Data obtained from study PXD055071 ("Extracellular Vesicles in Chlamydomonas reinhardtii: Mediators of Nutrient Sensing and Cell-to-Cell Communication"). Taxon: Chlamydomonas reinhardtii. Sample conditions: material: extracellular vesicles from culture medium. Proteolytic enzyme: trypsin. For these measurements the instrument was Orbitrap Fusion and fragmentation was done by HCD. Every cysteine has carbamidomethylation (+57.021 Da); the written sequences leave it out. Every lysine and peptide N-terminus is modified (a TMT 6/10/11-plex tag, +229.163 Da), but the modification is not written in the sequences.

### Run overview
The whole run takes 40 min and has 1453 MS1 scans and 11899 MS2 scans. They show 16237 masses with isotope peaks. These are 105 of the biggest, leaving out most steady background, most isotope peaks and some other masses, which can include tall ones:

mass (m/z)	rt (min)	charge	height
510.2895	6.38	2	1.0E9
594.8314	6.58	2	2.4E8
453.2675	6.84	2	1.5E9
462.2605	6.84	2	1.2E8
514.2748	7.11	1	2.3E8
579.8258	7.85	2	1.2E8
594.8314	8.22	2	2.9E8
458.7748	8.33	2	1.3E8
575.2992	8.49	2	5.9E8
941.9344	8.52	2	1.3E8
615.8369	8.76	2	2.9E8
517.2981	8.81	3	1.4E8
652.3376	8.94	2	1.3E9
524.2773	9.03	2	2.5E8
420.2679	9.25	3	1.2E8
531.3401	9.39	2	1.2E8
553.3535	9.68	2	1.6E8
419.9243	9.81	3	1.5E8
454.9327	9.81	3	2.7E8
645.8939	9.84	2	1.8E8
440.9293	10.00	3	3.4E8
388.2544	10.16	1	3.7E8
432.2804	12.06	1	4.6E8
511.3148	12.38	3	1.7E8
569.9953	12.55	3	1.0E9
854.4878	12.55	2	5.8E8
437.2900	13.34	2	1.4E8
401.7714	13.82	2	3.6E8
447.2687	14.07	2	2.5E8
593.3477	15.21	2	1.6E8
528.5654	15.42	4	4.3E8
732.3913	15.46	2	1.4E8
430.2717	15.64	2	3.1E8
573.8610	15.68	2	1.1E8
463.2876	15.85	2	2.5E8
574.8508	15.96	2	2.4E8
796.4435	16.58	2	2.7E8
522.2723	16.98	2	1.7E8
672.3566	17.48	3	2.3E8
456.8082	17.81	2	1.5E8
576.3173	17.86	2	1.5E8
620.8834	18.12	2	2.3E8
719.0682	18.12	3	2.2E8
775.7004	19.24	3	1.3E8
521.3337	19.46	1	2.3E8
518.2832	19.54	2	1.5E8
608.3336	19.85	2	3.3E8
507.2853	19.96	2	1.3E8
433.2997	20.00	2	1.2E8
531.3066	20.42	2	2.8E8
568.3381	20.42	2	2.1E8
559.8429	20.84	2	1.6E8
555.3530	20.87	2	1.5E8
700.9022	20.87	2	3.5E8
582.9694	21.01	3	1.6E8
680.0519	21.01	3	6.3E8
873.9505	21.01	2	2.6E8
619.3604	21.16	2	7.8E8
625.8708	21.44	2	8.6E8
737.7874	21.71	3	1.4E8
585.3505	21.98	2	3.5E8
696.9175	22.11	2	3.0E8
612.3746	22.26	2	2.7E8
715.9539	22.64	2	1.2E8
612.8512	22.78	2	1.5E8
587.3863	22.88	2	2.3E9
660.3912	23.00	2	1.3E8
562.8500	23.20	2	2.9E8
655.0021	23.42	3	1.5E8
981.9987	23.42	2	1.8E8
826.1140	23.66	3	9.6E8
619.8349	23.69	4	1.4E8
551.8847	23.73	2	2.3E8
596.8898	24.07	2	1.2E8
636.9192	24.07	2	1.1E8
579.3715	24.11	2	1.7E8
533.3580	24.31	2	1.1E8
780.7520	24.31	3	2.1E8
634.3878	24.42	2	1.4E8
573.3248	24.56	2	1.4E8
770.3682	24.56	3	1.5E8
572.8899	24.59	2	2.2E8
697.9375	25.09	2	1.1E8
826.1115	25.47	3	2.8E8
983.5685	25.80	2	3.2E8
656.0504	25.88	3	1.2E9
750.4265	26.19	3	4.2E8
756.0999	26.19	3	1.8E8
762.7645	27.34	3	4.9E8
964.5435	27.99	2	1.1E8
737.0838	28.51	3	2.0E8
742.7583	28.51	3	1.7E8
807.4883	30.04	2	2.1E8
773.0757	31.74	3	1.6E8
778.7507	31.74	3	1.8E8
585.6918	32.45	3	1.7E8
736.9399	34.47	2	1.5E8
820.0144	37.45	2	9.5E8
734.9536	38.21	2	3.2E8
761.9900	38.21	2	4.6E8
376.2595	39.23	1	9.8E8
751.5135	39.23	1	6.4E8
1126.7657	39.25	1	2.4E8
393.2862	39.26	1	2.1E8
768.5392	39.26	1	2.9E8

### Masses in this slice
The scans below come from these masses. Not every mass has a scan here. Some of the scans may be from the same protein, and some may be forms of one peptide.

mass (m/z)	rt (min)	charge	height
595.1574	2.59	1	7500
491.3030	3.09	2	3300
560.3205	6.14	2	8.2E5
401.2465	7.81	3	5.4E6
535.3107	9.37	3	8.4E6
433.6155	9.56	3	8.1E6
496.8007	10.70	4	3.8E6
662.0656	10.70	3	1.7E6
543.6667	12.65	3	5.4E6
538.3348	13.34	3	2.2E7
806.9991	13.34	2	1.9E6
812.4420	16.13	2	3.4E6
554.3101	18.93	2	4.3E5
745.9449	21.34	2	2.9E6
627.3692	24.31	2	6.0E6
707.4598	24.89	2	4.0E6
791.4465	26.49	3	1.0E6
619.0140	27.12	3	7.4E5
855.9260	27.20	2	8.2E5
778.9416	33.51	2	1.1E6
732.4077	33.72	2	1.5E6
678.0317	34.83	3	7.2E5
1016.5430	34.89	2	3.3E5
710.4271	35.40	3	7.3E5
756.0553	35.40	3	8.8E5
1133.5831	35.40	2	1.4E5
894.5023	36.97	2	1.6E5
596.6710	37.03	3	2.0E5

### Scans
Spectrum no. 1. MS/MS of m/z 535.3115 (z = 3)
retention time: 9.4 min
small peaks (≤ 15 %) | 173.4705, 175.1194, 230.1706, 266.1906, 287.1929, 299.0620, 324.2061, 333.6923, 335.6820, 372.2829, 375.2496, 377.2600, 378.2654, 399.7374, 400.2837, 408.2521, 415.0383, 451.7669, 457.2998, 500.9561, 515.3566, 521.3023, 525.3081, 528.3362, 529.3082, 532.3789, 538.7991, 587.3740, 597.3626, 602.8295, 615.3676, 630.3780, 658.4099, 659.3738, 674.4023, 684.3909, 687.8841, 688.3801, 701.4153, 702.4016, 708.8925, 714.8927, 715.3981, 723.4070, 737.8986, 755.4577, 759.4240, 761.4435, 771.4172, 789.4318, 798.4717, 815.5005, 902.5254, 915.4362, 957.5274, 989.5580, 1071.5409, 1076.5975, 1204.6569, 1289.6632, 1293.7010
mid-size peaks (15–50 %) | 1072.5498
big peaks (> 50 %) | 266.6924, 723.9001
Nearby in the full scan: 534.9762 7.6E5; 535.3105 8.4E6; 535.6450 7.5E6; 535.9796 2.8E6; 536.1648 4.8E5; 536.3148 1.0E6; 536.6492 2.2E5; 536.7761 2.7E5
Assignment: GIGASSSPADKR
Posterior probability: 99%
Source protein: AB hydrolase-1 domain-containing protein (CHLRE_11g481250v5, A0A2K3D8Q3)
Fragment annotation: 175.1194 (y1), 230.1706 (cleaved tag), 266.6924 (y2^2), 287.1929 (b1), 324.2061 (y3^2), 372.2829 (a2), 399.7374 (y5-NH3^2), 408.2521 (y5^2), 451.7669 (y6^2), 457.2998 (b3), 515.3566 (y2-NH3), 528.3362 (b4), 529.3082 (parent-H2O^3), 532.3789 (y2), 538.7991 (y8^2), 587.3740 (a5), 597.3626 (b5-H2O), 602.8295 (y10^2), 615.3676 (b5), 630.3780 (y3-NH3), 659.3738 (y11^2), 674.4023 (a6), 684.3909 (b6-H2O), 701.4153 (y4-NH3), 702.4016 (b6), 771.4172 (b7-H2O), 789.4318 (b7), 798.4717 (y5-NH3), 815.5005 (y5), 902.5254 (y6), 957.5274 (b9), 989.5580 (y7), 1072.5498 (b10), 1076.5975 (y8), 1204.6569 (y10)

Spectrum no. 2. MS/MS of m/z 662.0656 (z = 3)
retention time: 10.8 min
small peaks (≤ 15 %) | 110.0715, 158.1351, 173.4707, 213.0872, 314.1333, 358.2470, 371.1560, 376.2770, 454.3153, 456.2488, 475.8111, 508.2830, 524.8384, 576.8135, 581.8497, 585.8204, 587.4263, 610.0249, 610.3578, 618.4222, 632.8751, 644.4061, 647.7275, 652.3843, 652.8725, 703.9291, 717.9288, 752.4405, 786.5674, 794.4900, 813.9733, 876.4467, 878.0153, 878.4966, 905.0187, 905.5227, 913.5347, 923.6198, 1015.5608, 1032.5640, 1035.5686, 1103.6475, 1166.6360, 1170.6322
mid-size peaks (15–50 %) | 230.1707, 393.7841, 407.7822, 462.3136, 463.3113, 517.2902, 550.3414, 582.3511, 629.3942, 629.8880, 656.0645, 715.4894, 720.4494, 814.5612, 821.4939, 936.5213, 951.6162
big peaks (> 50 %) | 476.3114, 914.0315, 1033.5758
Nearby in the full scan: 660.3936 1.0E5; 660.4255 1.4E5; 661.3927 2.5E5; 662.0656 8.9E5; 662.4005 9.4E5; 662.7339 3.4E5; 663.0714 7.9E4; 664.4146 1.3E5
Assignment: KQVHPDTGISSK
Posterior probability: 99%
Source protein: Histone H2B.3 (P54346) (or a close relative)
Fragment annotation: 110.0715 (imm(H)), 213.0872 (internal PD), 230.1707 (cleaved tag), 314.1333 (internal PDT), 358.2470 (b2^2), 371.1560 (internal PDTG), 376.2770 (y1), 407.7822 (b3^2), 463.3113 (y2), 476.3114 (b4^2), 508.2830 (y8-H2O^2), 517.2902 (y8^2), 524.8384 (b5^2), 550.3414 (y3), 576.8135 (y9-H2O^2), 582.3511 (b6^2), 585.8204 (y9^2), 587.4263 (b1), 632.8751 (b7^2), 652.3843 (b8-H2O^2), 652.8725 (b8-NH3^2), 656.0645 (parent-H2O^3), 715.4894 (b2), 717.9288 (b9^2), 720.4494 (y5), 752.4405 (b10-H2O^2), 786.5674 (a3), 814.5612 (b3), 821.4939 (y6), 923.6198 (a4), 936.5213 (y7), 951.6162 (b4), 1015.5608 (y8-H2O), 1033.5758 (y8), 1170.6322 (y9)

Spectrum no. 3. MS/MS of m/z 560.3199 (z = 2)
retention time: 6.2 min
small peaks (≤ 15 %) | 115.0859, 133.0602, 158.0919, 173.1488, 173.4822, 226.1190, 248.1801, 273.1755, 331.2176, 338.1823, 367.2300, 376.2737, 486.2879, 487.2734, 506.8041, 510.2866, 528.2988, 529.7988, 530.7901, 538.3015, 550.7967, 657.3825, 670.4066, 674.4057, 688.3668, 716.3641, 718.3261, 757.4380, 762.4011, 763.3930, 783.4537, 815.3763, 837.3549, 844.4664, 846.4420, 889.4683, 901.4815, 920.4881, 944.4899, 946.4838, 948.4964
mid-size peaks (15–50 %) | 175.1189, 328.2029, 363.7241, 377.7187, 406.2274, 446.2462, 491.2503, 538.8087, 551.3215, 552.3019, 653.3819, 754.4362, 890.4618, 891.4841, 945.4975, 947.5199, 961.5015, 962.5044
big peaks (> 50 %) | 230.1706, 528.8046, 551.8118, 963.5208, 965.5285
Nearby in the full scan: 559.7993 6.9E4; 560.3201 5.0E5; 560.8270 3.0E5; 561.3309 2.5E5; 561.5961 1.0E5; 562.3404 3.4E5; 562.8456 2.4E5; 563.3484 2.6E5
Assignment: QQLASSTR
Posterior probability: 85%
Source protein: Ion transport domain-containing protein (CHLRE_10g420500v5, A0A2K3D953)
Fragment annotation: 158.0919 (y1-NH3), 175.1189 (y1), 230.1706 (cleaved tag), 486.2879 (b2), 551.3215 (parent-H2O^2), 551.8118 (parent-NH3^2), 653.3819 (b4-NH3), 670.4066 (b4), 757.4380 (b5), 762.4011 (y7), 844.4664 (b6)

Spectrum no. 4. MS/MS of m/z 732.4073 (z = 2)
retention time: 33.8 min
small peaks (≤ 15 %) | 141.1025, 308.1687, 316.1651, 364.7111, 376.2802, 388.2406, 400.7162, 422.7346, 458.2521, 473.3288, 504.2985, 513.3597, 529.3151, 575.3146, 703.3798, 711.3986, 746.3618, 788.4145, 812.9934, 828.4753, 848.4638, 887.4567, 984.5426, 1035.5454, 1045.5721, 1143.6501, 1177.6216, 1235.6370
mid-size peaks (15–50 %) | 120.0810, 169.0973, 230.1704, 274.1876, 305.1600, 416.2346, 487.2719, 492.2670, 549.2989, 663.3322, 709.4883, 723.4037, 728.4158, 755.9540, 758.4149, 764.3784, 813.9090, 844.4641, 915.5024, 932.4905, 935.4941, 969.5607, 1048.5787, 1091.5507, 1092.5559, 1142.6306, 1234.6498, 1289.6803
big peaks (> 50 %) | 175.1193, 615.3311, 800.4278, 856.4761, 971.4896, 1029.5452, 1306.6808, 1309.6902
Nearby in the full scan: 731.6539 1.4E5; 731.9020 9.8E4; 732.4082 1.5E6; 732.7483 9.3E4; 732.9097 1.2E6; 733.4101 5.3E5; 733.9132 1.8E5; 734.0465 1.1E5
Assignment: GELSDLANIFR
Posterior probability: 99%
Source protein: ACT domain-containing protein (CHLRE_01g055453v5, A0A2K3E8D8)
Fragment annotation: 120.0810 (imm(F)), 175.1193 (y1), 230.1704 (cleaved tag), 305.1600 (y2-NH3), 388.2406 (a2), 416.2346 (b2), 529.3151 (b3), 723.4037 (parent-H2O^2), 844.4641 (b6), 848.4638 (y7), 915.5024 (b7), 935.4941 (y8), 1029.5452 (b8), 1048.5787 (y9), 1142.6306 (b9), 1177.6216 (y10), 1289.6803 (b10)

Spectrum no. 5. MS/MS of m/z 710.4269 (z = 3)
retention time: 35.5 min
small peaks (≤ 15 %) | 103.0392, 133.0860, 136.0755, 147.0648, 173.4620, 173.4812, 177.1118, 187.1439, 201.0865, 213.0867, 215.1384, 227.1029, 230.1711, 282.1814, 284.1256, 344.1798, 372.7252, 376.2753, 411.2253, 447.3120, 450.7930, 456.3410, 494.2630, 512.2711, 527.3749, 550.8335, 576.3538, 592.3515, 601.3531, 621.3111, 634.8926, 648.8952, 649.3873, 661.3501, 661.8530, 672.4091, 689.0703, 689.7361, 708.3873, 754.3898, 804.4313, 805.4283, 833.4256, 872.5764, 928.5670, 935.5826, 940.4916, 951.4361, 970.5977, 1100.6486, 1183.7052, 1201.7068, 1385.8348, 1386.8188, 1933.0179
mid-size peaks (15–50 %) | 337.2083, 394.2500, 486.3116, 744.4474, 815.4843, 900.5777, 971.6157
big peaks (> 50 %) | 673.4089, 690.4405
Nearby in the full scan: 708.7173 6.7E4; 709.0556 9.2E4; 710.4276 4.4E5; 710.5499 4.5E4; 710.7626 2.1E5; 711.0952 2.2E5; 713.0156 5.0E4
Assignment: LLAYPLAETLAAPEAK
Posterior probability: 99%
Source protein: glutamate--tRNA ligase (CHLRE_07g313700v5, A0A2K3DII9)
Fragment annotation: 136.0755 (imm(Y)), 187.1439 (internal TL-CO), 201.0865 (internal AE), 215.1384 (internal TL), 227.1029 (internal PE), 230.1711 (cleaved tag), 282.1814 (internal PLA), 337.2083 (y4^2), 344.1798 (internal ETL), 372.7252 (y5^2), 376.2753 (y1), 411.2253 (internal PLAE), 447.3120 (y2), 456.3410 (b2), 512.2711 (internal PLAET), 527.3749 (b3), 576.3538 (y3), 673.4089 (y4), 690.4405 (b4), 744.4474 (y5), 815.4843 (y6), 872.5764 (a6), 900.5777 (b6), 928.5670 (y7), 971.6157 (b7), 1100.6486 (b8), 1183.7052 (b9-H2O), 1201.7068 (b9), 1385.8348 (b11)

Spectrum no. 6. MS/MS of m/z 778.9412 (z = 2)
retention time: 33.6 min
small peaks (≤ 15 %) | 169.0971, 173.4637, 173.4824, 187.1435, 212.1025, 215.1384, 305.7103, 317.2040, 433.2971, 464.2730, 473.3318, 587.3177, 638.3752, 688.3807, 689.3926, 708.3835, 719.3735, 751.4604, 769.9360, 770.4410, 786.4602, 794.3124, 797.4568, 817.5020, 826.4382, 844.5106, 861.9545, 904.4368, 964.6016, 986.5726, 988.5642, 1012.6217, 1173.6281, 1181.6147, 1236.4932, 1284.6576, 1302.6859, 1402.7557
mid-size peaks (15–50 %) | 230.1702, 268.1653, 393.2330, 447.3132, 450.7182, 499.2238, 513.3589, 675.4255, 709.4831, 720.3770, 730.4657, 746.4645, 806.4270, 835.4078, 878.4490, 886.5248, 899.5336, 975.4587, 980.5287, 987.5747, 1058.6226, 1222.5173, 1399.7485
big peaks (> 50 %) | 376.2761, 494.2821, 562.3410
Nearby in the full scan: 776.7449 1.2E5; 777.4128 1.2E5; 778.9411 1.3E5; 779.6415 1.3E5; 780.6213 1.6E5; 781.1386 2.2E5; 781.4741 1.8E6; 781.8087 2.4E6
Assignment: SFINDIFDK
Posterior probability: 80%
Source protein: a variant or close relative of Histone H2B.3 (P54346), if the peptide is right
Fragment annotation: 230.1702 (cleaved tag), 317.2040 (b1), 376.2761 (y1), 464.2730 (b2), 638.3752 (y3), 751.4604 (y4), 769.9360 (parent-H2O^2), 770.4410 (parent-H2O^2 13C), 806.4270 (b5), 980.5287 (y6), 1181.6147 (b8)

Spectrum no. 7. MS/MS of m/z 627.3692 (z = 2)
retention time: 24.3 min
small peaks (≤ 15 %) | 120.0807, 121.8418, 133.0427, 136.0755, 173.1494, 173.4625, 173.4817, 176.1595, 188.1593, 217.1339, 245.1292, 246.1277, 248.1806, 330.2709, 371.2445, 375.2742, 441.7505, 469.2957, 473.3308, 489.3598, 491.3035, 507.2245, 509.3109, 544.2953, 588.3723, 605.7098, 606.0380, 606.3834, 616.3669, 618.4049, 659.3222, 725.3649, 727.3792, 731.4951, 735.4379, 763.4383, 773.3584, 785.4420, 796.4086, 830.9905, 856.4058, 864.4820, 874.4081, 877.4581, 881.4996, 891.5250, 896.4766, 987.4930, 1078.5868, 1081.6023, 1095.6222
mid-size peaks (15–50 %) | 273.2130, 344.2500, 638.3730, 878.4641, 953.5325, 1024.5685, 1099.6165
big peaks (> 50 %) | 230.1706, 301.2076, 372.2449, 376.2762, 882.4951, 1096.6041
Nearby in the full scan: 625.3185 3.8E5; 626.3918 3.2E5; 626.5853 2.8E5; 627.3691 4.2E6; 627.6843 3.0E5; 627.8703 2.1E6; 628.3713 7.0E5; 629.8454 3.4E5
Assignment: AAPFFDK
Posterior probability: 99%
Source protein: Long-chain-fatty-acid--CoA ligase (CHLRE_13g566650v5, A0A2K3CZB8)
Fragment annotation: 120.0807 (imm(F)), 217.1339 (internal PF-CO), 230.1706 (cleaved tag), 245.1292 (internal PF), 273.2130 (a1), 301.2076 (b1), 344.2500 (a2), 372.2449 (b2), 376.2762 (y1), 441.7505 (y5^2), 469.2957 (b3), 491.3035 (y2), 507.2245 (internal PFFD), 588.3723 (a4), 616.3669 (b4), 638.3730 (y3), 735.4379 (a5), 763.4383 (b5), 785.4420 (y4), 864.4820 (y5-H2O), 878.4641 (b6), 882.4951 (y5), 953.5325 (y6)

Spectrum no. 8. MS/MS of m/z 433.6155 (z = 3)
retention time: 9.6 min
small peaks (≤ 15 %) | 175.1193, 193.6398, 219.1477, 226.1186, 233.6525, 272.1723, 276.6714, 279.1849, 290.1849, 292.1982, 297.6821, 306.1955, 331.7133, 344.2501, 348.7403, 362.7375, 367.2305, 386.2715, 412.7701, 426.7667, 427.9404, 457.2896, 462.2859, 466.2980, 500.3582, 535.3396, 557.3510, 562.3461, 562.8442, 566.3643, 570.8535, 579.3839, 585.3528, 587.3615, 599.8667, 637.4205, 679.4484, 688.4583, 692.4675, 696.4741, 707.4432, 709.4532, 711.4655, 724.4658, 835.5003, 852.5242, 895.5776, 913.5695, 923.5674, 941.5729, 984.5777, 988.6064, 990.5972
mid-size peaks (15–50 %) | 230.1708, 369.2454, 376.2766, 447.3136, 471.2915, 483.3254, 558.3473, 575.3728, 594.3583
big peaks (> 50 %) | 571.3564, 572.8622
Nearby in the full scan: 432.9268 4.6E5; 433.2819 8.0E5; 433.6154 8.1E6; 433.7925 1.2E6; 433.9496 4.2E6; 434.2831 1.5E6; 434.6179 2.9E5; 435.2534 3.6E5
Assignment: RPQLQAK
Posterior probability: 99%
Source protein: Long-chain-fatty-acid--CoA ligase (CHLRE_13g566650v5, A0A2K3CZB8)
Fragment annotation: 193.6398 (b1^2), 226.1186 (internal PQ), 230.1708 (cleaved tag), 233.6525 (b2-NH3^2), 297.6821 (b3-NH3^2), 306.1955 (b3^2), 362.7375 (b4^2), 376.2766 (y1), 386.2715 (b1), 426.7667 (b5^2), 427.9404 (parent-NH3^3), 447.3136 (y2), 457.2896 (y6^2), 462.2859 (b6^2), 466.2980 (b2-NH3), 483.3254 (b2), 558.3473 (y3-NH3), 575.3728 (y3), 594.3583 (b3-NH3), 688.4583 (y4), 696.4741 (a4), 707.4432 (b4-NH3), 724.4658 (b4), 835.5003 (b5-NH3), 852.5242 (b5), 913.5695 (y6), 923.5674 (b6)

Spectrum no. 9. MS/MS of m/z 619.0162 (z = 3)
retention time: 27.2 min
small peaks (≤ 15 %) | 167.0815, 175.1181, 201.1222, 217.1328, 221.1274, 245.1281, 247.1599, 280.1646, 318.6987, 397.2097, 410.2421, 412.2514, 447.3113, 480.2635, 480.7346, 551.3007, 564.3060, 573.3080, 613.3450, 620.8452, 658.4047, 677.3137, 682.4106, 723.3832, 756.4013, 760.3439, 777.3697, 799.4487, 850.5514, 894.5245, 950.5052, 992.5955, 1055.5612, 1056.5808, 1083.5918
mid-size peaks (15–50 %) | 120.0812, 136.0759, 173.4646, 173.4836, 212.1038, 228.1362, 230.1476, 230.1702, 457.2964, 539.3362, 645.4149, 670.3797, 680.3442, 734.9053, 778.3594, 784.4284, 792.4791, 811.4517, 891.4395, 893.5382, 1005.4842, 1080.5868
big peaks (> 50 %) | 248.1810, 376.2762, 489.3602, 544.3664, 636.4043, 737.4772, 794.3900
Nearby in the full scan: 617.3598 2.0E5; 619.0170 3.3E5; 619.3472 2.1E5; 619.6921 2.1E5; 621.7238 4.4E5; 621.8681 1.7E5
Assignment: YSAENPNITFLK
Posterior probability: 99%
Source protein: Uncharacterized protein (CHLRE_12g554850v5, A8IYP5)
Fragment annotation: 120.0812 (imm(F)), 136.0759 (imm(Y)), 230.1702 (cleaved tag), 376.2762 (y1), 480.2635 (b2), 489.3602 (y2), 551.3007 (b3), 613.3450 (parent-NH3^3), 680.3442 (b4), 737.4772 (y4), 777.3697 (b5-NH3), 794.3900 (b5), 850.5514 (y5), 891.4395 (b6), 1005.4842 (b7)

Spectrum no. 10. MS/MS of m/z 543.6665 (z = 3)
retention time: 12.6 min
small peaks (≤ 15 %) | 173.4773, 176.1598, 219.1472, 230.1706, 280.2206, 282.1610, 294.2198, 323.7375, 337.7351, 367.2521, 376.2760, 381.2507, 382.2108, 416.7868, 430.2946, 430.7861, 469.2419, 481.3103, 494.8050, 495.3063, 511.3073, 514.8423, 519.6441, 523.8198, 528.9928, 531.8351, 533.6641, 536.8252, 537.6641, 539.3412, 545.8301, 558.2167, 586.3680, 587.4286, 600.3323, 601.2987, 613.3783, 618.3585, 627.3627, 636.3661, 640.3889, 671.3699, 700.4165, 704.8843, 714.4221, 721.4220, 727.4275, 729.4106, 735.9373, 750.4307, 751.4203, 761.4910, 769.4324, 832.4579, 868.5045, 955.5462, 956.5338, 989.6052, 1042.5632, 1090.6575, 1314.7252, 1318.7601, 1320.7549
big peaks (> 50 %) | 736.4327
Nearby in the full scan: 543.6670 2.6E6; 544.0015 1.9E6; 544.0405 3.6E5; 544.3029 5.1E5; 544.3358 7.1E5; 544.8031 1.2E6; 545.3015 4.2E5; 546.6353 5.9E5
Assignment: KSSVETYK
Posterior probability: 99%
Source protein: a variant or close relative of Histone H2B.3 (P54346)
Fragment annotation: 230.1706 (cleaved tag), 294.2198 (b1^2), 337.7351 (b2^2), 376.2760 (y1), 381.2507 (b3^2), 430.7861 (b4^2), 495.3063 (b5^2), 536.8252 (b6-H2O^2), 537.6641 (parent-H2O^3), 539.3412 (y2), 545.8301 (b6^2), 587.4286 (b1), 618.3585 (b7-H2O^2), 627.3627 (b7^2), 640.3889 (y3), 751.4203 (y4-H2O), 761.4910 (b3), 769.4324 (y4), 868.5045 (y5), 989.6052 (b5), 1042.5632 (y7), 1090.6575 (b6)

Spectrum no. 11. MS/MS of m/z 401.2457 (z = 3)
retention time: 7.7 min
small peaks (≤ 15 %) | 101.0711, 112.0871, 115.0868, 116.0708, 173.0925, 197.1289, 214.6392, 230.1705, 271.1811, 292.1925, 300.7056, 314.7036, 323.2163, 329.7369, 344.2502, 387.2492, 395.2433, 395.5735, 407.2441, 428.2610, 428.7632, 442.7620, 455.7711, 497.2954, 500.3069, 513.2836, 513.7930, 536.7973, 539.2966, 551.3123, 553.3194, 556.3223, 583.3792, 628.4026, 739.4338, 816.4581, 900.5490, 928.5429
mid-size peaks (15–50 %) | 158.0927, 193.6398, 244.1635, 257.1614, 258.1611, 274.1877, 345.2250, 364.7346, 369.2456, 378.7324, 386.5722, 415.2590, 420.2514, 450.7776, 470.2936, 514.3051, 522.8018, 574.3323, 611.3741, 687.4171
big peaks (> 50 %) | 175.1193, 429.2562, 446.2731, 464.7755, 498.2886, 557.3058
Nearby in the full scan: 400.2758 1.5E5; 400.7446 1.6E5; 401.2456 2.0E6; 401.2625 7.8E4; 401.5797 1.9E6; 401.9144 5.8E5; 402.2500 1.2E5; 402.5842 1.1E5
Assignment: REIQTAVR
Posterior probability: 99%
Source protein: Histone H2B.3 (P54346) (or a close relative)
Fragment annotation: 101.0711 (imm(Q)), 112.0871 (imm(R-NH3)), 158.0927 (y1-NH3), 173.0925 (internal TA), 175.1193 (y1), 193.6398 (b1^2), 230.1705 (cleaved tag), 257.1614 (y2-NH3), 258.1611 (b2^2), 274.1877 (y2), 314.7036 (b3^2), 345.2250 (y3), 378.7324 (b4^2), 395.2433 (parent-H2O^3), 395.5735 (parent-NH3^3), 420.2514 (b5-H2O^2), 428.2610 (y4-H2O), 429.2562 (b5^2), 446.2731 (y4), 455.7711 (b6-H2O^2), 464.7755 (b6^2), 498.2886 (b2-NH3), 514.3051 (b7^2), 556.3223 (y5-H2O), 557.3058 (y5-NH3), 574.3323 (y5), 611.3741 (b3-NH3), 628.4026 (b3), 687.4171 (y6), 739.4338 (b4-NH3), 816.4581 (y7), 900.5490 (a6), 928.5429 (b6)

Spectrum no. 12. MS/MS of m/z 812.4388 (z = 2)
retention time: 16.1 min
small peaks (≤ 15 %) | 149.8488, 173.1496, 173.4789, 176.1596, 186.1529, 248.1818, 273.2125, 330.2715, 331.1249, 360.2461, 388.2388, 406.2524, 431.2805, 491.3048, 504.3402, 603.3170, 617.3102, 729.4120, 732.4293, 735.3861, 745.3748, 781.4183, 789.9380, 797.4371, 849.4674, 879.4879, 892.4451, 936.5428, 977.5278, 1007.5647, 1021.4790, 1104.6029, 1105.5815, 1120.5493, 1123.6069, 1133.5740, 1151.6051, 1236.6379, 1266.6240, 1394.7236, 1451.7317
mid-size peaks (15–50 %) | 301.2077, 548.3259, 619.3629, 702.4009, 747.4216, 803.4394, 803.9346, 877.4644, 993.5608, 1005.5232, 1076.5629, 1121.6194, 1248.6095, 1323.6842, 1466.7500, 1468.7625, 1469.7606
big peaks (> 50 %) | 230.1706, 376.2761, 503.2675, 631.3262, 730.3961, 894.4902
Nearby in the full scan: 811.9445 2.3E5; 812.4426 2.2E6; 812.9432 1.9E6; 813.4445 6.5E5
Assignment: GGSGEAGFEVQK
Posterior probability: 95%
Source protein: Uncharacterized protein (CHLRE_01g058886v5, A0A2K3E8F6)
Fragment annotation: 230.1706 (cleaved tag), 331.1249 (internal GSGE), 376.2761 (y1), 504.3402 (y2), 617.3102 (b5), 745.3748 (b7), 803.4394 (parent-H2O^2), 803.9346 (parent-NH3^2), 892.4451 (b8), 936.5428 (y6), 1007.5647 (y7), 1021.4790 (b9), 1120.5493 (b10), 1248.6095 (b11)

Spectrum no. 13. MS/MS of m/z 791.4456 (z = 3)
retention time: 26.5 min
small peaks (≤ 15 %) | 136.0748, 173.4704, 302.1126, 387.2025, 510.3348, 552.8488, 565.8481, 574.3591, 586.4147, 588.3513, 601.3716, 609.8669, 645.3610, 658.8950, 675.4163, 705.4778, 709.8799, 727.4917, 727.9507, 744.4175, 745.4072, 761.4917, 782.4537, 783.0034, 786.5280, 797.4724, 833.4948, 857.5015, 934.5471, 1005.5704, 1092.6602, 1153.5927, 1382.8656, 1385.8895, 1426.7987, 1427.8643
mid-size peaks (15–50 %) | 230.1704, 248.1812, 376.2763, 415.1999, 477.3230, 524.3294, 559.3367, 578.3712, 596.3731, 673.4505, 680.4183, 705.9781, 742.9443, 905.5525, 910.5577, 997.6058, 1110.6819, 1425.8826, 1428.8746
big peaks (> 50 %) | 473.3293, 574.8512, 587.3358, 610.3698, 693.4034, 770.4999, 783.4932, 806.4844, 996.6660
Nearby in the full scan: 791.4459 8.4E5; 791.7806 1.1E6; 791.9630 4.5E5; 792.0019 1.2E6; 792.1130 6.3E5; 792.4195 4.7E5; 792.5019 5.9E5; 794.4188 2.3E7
Assignment: no reliable match

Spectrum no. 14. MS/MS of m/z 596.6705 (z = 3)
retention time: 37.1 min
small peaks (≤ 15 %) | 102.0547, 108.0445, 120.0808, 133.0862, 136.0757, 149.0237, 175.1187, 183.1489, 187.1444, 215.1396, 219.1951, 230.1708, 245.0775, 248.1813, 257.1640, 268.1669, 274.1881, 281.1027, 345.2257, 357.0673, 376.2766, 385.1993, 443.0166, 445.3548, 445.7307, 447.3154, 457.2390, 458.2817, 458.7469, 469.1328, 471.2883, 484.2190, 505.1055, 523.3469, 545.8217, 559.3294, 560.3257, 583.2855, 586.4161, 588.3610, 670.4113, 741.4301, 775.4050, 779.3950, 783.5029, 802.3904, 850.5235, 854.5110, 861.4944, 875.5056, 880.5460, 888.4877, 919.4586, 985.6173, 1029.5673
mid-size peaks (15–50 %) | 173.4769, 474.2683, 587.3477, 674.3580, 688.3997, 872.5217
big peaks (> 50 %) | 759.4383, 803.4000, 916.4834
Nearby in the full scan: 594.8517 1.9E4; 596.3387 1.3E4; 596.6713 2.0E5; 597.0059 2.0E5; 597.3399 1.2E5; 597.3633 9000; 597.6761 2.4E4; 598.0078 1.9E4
Assignment: EVTDELLATLEAVR
Posterior probability: 99%
Source protein: AB hydrolase-1 domain-containing protein (CHLRE_11g481250v5, A0A2K3D8Q3)
Fragment annotation: 102.0547 (imm(E)), 175.1187 (y1), 187.1444 (internal TL-CO), 215.1396 (internal TL), 230.1708 (cleaved tag), 245.0775 (internal DE), 257.1640 (y2-NH3), 274.1881 (y2), 345.2257 (y3), 457.2390 (y4-NH3), 458.2817 (b2), 474.2683 (y4), 559.3294 (b3), 587.3477 (y5), 674.3580 (b4), 688.3997 (y6), 741.4301 (y7-H2O), 759.4383 (y7), 775.4050 (a5), 803.4000 (b5), 854.5110 (y8-H2O), 872.5217 (y8), 888.4877 (a6), 916.4834 (b6), 1029.5673 (b7)

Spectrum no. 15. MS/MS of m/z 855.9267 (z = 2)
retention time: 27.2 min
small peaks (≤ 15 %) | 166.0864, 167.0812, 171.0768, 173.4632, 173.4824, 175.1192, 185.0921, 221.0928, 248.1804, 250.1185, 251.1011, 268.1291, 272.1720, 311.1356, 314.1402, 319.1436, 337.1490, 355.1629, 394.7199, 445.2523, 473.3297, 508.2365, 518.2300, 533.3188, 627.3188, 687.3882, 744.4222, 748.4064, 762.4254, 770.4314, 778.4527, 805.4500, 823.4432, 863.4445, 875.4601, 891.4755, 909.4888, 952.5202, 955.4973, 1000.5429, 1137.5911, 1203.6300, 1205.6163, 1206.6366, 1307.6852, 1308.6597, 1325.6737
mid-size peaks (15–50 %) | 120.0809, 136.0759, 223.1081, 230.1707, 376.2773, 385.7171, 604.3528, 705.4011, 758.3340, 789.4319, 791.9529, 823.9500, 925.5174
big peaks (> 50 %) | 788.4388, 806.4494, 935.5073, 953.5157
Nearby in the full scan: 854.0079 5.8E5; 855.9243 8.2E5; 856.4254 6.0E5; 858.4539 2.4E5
Assignment: TTTATTFPSTSYGF
Posterior probability: 99%
Source protein: Uncharacterized protein (CHLRE_17g712900v5, A8JDF0)
Fragment annotation: 120.0809 (imm(F)), 136.0759 (imm(Y)), 166.0864 (y1), 167.0812 (internal PS-H2O), 185.0921 (internal PS), 221.0928 (internal YG), 223.1081 (y2), 230.1707 (cleaved tag), 251.1011 (internal SY), 533.3188 (b3), 604.3528 (b4), 687.3882 (b5-H2O), 705.4011 (b5), 758.3340 (y7), 778.4527 (a6), 788.4388 (b6-H2O), 806.4494 (b6), 925.5174 (a7), 935.5073 (b7-H2O), 953.5157 (b7), 1137.5911 (b9), 1307.6852 (b11-H2O), 1325.6737 (b11)

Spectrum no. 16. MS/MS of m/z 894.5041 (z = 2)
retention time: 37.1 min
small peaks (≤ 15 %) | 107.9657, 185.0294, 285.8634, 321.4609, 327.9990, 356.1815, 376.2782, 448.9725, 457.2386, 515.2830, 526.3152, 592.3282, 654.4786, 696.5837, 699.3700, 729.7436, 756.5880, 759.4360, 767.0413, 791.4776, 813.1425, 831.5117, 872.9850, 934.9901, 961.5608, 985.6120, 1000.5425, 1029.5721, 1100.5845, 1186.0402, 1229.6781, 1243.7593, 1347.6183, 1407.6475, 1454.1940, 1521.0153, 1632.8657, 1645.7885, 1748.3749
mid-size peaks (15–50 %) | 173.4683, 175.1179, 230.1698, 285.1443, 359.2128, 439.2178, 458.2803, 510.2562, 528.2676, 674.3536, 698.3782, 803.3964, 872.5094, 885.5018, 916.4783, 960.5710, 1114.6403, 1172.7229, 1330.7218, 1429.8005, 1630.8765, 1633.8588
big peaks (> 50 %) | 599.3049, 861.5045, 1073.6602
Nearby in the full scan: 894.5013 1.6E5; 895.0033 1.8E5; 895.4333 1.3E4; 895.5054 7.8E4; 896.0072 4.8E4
Same neutral mass as scan 14, in a different charge state and at about the same time. The peaks in common include scan 14's b2, b4, b5, b6, b7, y1, y7 and y8.
Assignment: EVTDELLATLEAVR
Posterior probability: 99%
Source protein: AB hydrolase-1 domain-containing protein (CHLRE_11g481250v5, A0A2K3D8Q3)
Fragment annotation: 175.1179 (y1), 230.1698 (cleaved tag), 359.2128 (b1), 457.2386 (y4-NH3), 458.2803 (b2), 674.3536 (b4), 759.4360 (y7), 803.3964 (b5), 872.5094 (y8), 885.5018 (parent-H2O^2), 916.4783 (b6), 985.6120 (y9), 1029.5721 (b7), 1100.5845 (b8), 1114.6403 (y10), 1229.6781 (y11), 1330.7218 (y12), 1429.8005 (y13)

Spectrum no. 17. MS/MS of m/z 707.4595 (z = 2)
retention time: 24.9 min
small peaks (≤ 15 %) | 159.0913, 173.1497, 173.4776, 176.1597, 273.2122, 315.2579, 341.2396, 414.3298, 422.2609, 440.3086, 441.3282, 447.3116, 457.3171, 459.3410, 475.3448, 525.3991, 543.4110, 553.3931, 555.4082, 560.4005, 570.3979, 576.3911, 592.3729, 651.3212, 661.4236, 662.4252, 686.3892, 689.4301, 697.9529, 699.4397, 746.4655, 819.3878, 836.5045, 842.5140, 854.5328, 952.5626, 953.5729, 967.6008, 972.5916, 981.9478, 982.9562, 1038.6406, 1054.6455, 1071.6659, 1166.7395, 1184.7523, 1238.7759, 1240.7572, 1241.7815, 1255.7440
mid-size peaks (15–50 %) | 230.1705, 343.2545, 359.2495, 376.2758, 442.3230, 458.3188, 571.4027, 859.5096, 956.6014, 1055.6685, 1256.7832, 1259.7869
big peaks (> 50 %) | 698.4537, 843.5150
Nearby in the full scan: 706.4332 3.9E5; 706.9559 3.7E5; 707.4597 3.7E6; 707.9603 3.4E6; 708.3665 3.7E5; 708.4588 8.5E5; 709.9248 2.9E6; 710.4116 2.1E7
Assignment: unidentified

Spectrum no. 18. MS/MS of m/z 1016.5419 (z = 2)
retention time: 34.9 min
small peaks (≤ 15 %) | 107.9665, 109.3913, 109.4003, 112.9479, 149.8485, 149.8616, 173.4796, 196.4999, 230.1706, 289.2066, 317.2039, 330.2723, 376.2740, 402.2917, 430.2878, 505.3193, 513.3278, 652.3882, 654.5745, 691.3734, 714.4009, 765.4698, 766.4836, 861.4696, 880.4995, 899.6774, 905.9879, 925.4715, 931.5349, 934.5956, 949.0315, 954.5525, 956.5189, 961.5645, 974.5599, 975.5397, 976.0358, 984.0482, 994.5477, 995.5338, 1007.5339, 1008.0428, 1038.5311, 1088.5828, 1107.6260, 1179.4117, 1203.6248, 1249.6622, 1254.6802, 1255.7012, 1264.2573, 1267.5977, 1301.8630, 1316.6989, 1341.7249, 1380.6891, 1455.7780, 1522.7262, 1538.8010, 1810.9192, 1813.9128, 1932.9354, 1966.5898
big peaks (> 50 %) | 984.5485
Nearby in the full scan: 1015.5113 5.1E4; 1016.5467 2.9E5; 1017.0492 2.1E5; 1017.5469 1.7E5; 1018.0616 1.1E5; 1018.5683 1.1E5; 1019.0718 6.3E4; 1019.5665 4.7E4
Assignment: SIM(ox)NSFINDIFEK
Posterior probability: 99%
Source protein: Histone H2B.3 (P54346) (or a close relative)
Fragment annotation: 230.1706 (cleaved tag), 289.2066 (a1), 317.2039 (b1), 376.2740 (y1), 402.2917 (a2), 430.2878 (b2), 505.3193 (y2), 513.3278 (b3-CH4SO), 652.3882 (y3), 691.3734 (b4), 714.4009 (b5-CH4SO), 765.4698 (y4), 861.4696 (b6-CH4SO), 880.4995 (y5), 925.4715 (b6), 984.5485 (parent-CH4SO^2), 994.5477 (y6), 1007.5339 (parent-H2O^2), 1008.0428 (parent-NH3^2), 1038.5311 (b7), 1107.6260 (y7), 1203.6248 (b9-CH4SO), 1254.6802 (y8), 1267.5977 (b9), 1316.6989 (b10-CH4SO), 1341.7249 (y9), 1380.6891 (b10), 1455.7780 (y10), 1538.8010 (y11-CH4SO)

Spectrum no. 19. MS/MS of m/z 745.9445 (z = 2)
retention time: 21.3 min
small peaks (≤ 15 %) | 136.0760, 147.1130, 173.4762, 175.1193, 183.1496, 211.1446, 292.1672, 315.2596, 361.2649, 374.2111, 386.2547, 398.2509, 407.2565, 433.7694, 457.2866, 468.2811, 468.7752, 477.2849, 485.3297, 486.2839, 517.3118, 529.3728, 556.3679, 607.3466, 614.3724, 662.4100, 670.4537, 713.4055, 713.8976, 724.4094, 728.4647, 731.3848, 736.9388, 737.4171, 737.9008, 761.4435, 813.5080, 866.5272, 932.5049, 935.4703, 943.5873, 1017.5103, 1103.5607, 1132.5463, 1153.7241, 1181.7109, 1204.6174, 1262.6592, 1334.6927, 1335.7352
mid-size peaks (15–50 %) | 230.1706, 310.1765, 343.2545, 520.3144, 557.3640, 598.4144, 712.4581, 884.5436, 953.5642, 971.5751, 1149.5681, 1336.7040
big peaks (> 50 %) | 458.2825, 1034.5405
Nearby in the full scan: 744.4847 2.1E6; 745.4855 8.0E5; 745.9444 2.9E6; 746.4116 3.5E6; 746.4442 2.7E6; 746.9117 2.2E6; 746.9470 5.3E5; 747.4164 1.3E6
Assignment: no confident match
Seems to contain ions of: IDVGFGNSANLR (2+), giving 175.1193 (y1), 458.2825 (b2), 614.3724 (b4), 731.3848 (y7), 761.4435 (b5), 932.5049 (b7), 935.4703 (y9), 1034.5405 (y10), 1149.5681 (y11), 1204.6174 (b10)

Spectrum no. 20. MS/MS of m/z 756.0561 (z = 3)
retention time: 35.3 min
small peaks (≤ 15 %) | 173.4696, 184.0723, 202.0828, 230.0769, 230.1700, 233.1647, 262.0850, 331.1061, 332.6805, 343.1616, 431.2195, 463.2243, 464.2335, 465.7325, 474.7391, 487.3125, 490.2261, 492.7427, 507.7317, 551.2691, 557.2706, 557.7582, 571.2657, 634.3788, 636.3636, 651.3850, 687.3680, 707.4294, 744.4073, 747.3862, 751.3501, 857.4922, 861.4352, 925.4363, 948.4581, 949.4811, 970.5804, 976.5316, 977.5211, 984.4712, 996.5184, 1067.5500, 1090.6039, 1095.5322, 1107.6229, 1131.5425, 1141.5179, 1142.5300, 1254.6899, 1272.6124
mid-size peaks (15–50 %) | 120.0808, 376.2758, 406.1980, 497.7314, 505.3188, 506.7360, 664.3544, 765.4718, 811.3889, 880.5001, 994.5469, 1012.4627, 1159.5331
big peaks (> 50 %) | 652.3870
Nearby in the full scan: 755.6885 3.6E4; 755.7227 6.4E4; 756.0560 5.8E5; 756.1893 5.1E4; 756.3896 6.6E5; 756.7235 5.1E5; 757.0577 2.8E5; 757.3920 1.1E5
Against scan 18, the neutral mass is about 234.08 Da heavier. Recurring here: that scan's y1, y2, y3, y4, y5, y6, y7 and y8. Moved by the same mass: scan 18's b1 to 551.2691 (b3 here), b2 to 664.3544 (b4 here), b4 to 925.4363 (b6 here), b6 to 1159.5331 (b8 here), b7 to 1272.6124 (b9 here).
Assignment: AM(diox)SIM(ox)NSFINDIFEK
Posterior probability: 90%
Source protein: Histone H2B.3 (P54346) (or a close relative)
Fragment annotation: 120.0808 (imm(F)), 184.0723 (internal NS-H2O), 202.0828 (internal NS), 230.0769 (internal ND), 230.1700 (cleaved tag), 262.0850 (internal M(ox)N), 343.1616 (internal IND), 376.2758 (y1), 464.2335 (b2), 487.3125 (y2-H2O), 490.2261 (internal FIND), 505.3188 (y2), 551.2691 (b3), 634.3788 (y3-H2O), 636.3636 (a4), 652.3870 (y3), 664.3544 (b4), 747.3862 (b5-CH4SO), 765.4718 (y4), 811.3889 (b5), 861.4352 (b6-CH4SO), 880.5001 (y5), 925.4363 (b6), 976.5316 (y6-H2O), 977.5211 (y6-NH3), 984.4712 (a7), 994.5469 (y6), 1012.4627 (b7), 1090.6039 (y7-NH3), 1095.5322 (b8-CH4SO), 1107.6229 (y7), 1131.5425 (a8), 1141.5179 (b8-H2O), 1142.5300 (b8-H2O 13C), 1159.5331 (b8), 1254.6899 (y8), 1272.6124 (b9)

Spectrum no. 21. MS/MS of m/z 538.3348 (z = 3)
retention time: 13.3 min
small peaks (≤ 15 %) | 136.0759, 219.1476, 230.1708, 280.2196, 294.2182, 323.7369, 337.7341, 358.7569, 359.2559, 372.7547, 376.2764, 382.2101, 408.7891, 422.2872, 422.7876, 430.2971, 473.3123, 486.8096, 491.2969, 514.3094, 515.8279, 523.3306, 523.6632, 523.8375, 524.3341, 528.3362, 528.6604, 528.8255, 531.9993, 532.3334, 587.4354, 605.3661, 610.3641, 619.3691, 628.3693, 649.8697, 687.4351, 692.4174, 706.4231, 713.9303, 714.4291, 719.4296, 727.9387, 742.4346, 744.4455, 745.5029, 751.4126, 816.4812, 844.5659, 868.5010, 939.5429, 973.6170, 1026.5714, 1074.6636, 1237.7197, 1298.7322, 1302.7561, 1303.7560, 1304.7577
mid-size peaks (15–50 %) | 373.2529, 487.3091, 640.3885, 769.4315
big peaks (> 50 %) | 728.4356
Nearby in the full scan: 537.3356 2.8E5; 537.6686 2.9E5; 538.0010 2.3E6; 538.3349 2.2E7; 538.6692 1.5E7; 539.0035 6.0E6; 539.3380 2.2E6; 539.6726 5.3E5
Assignment: KSAVETYK
Posterior probability: 99%
Source protein: Histone H2B.3 (P54346) (or a close relative)
Fragment annotation: 136.0759 (imm(Y)), 230.1708 (cleaved tag), 294.2182 (b1^2), 337.7341 (b2^2), 373.2529 (b3^2), 376.2764 (y1), 422.7876 (b4^2), 487.3091 (b5^2), 528.8255 (b6-H2O^2), 532.3334 (parent-H2O^3), 587.4354 (b1), 610.3641 (b7-H2O^2), 619.3691 (b7^2), 640.3885 (y3), 745.5029 (b3), 751.4126 (y4-H2O), 769.4315 (y4), 844.5659 (b4), 868.5010 (y5), 939.5429 (y6), 973.6170 (b5), 1026.5714 (y7), 1074.6636 (b6), 1237.7197 (b7)

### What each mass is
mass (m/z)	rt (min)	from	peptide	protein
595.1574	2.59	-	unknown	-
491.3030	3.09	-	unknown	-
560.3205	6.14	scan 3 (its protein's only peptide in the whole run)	QQLASSTR	Ion transport domain-containing protein (A0A2K3D953) (rests on one peptide)
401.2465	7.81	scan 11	REIQTAVR	Histone H2B.3 (P54346) (or a close relative)
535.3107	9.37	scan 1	GIGASSSPADKR	AB hydrolase-1 domain-containing protein (A0A2K3D8Q3)
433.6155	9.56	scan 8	RPQLQAK	Long-chain-fatty-acid--CoA ligase (A0A2K3CZB8)
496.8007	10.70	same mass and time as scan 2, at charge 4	KQVHPDTGISSK	Histone H2B.3 (P54346) (or a close relative)
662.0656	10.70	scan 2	KQVHPDTGISSK	Histone H2B.3 (P54346) (or a close relative)
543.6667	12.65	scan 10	KSSVETYK	a variant or close relative of Histone H2B.3 (P54346)
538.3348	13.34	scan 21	KSAVETYK	Histone H2B.3 (P54346) (or a close relative)
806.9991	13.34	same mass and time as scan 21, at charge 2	KSAVETYK	Histone H2B.3 (P54346) (or a close relative)
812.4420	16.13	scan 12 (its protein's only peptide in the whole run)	GGSGEAGFEVQK	Uncharacterized protein (A0A2K3E8F6) (rests on one peptide)
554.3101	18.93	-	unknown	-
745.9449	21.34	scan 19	unknown	-
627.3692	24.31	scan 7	AAPFFDK	Long-chain-fatty-acid--CoA ligase (A0A2K3CZB8)
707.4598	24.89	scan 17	unknown	-
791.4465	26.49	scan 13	unknown	-
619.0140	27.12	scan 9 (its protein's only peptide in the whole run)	YSAENPNITFLK	Uncharacterized protein (A8IYP5) (rests on one peptide)
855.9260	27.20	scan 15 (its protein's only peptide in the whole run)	TTTATTFPSTSYGF	Uncharacterized protein (A8JDF0) (rests on one peptide)
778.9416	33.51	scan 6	SFINDIFDK (uncertain)	a variant or close relative of Histone H2B.3 (P54346), if the peptide is right
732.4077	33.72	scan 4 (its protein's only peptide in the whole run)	GELSDLANIFR	ACT domain-containing protein (A0A2K3E8D8) (rests on one peptide)
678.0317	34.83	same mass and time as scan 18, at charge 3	SIM(ox)NSFINDIFEK	Histone H2B.3 (P54346) (or a close relative)
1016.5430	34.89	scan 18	SIM(ox)NSFINDIFEK	Histone H2B.3 (P54346) (or a close relative)
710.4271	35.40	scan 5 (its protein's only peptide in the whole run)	LLAYPLAETLAAPEAK	glutamate--tRNA ligase (A0A2K3DII9) (rests on one peptide)
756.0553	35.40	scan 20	AM(diox)SIM(ox)NSFINDIFEK	Histone H2B.3 (P54346) (or a close relative)
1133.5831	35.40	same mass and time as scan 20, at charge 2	AM(diox)SIM(ox)NSFINDIFEK	Histone H2B.3 (P54346) (or a close relative)
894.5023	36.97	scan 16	EVTDELLATLEAVR	AB hydrolase-1 domain-containing protein (A0A2K3D8Q3)
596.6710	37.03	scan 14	EVTDELLATLEAVR	AB hydrolase-1 domain-containing protein (A0A2K3D8Q3)

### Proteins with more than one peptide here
- Scans 1, 14 and 16: 2 peptides of AB hydrolase-1 domain-containing protein (CHLRE_11g481250v5, A0A2K3D8Q3). These scans cover residues 122-133 and 336-349 of its 381 residues.
- Scans 2, 10, 11, 18, 20 and 21: 6 peptides of Histone H2B.3 (P54346) or of its close relatives. Scan 6 may belong here too.
- Scans 7 and 8: 2 peptides of Long-chain-fatty-acid--CoA ligase (CHLRE_13g566650v5, A0A2K3CZB8). These scans cover residues 369-375 and 644-650 of its 672 residues.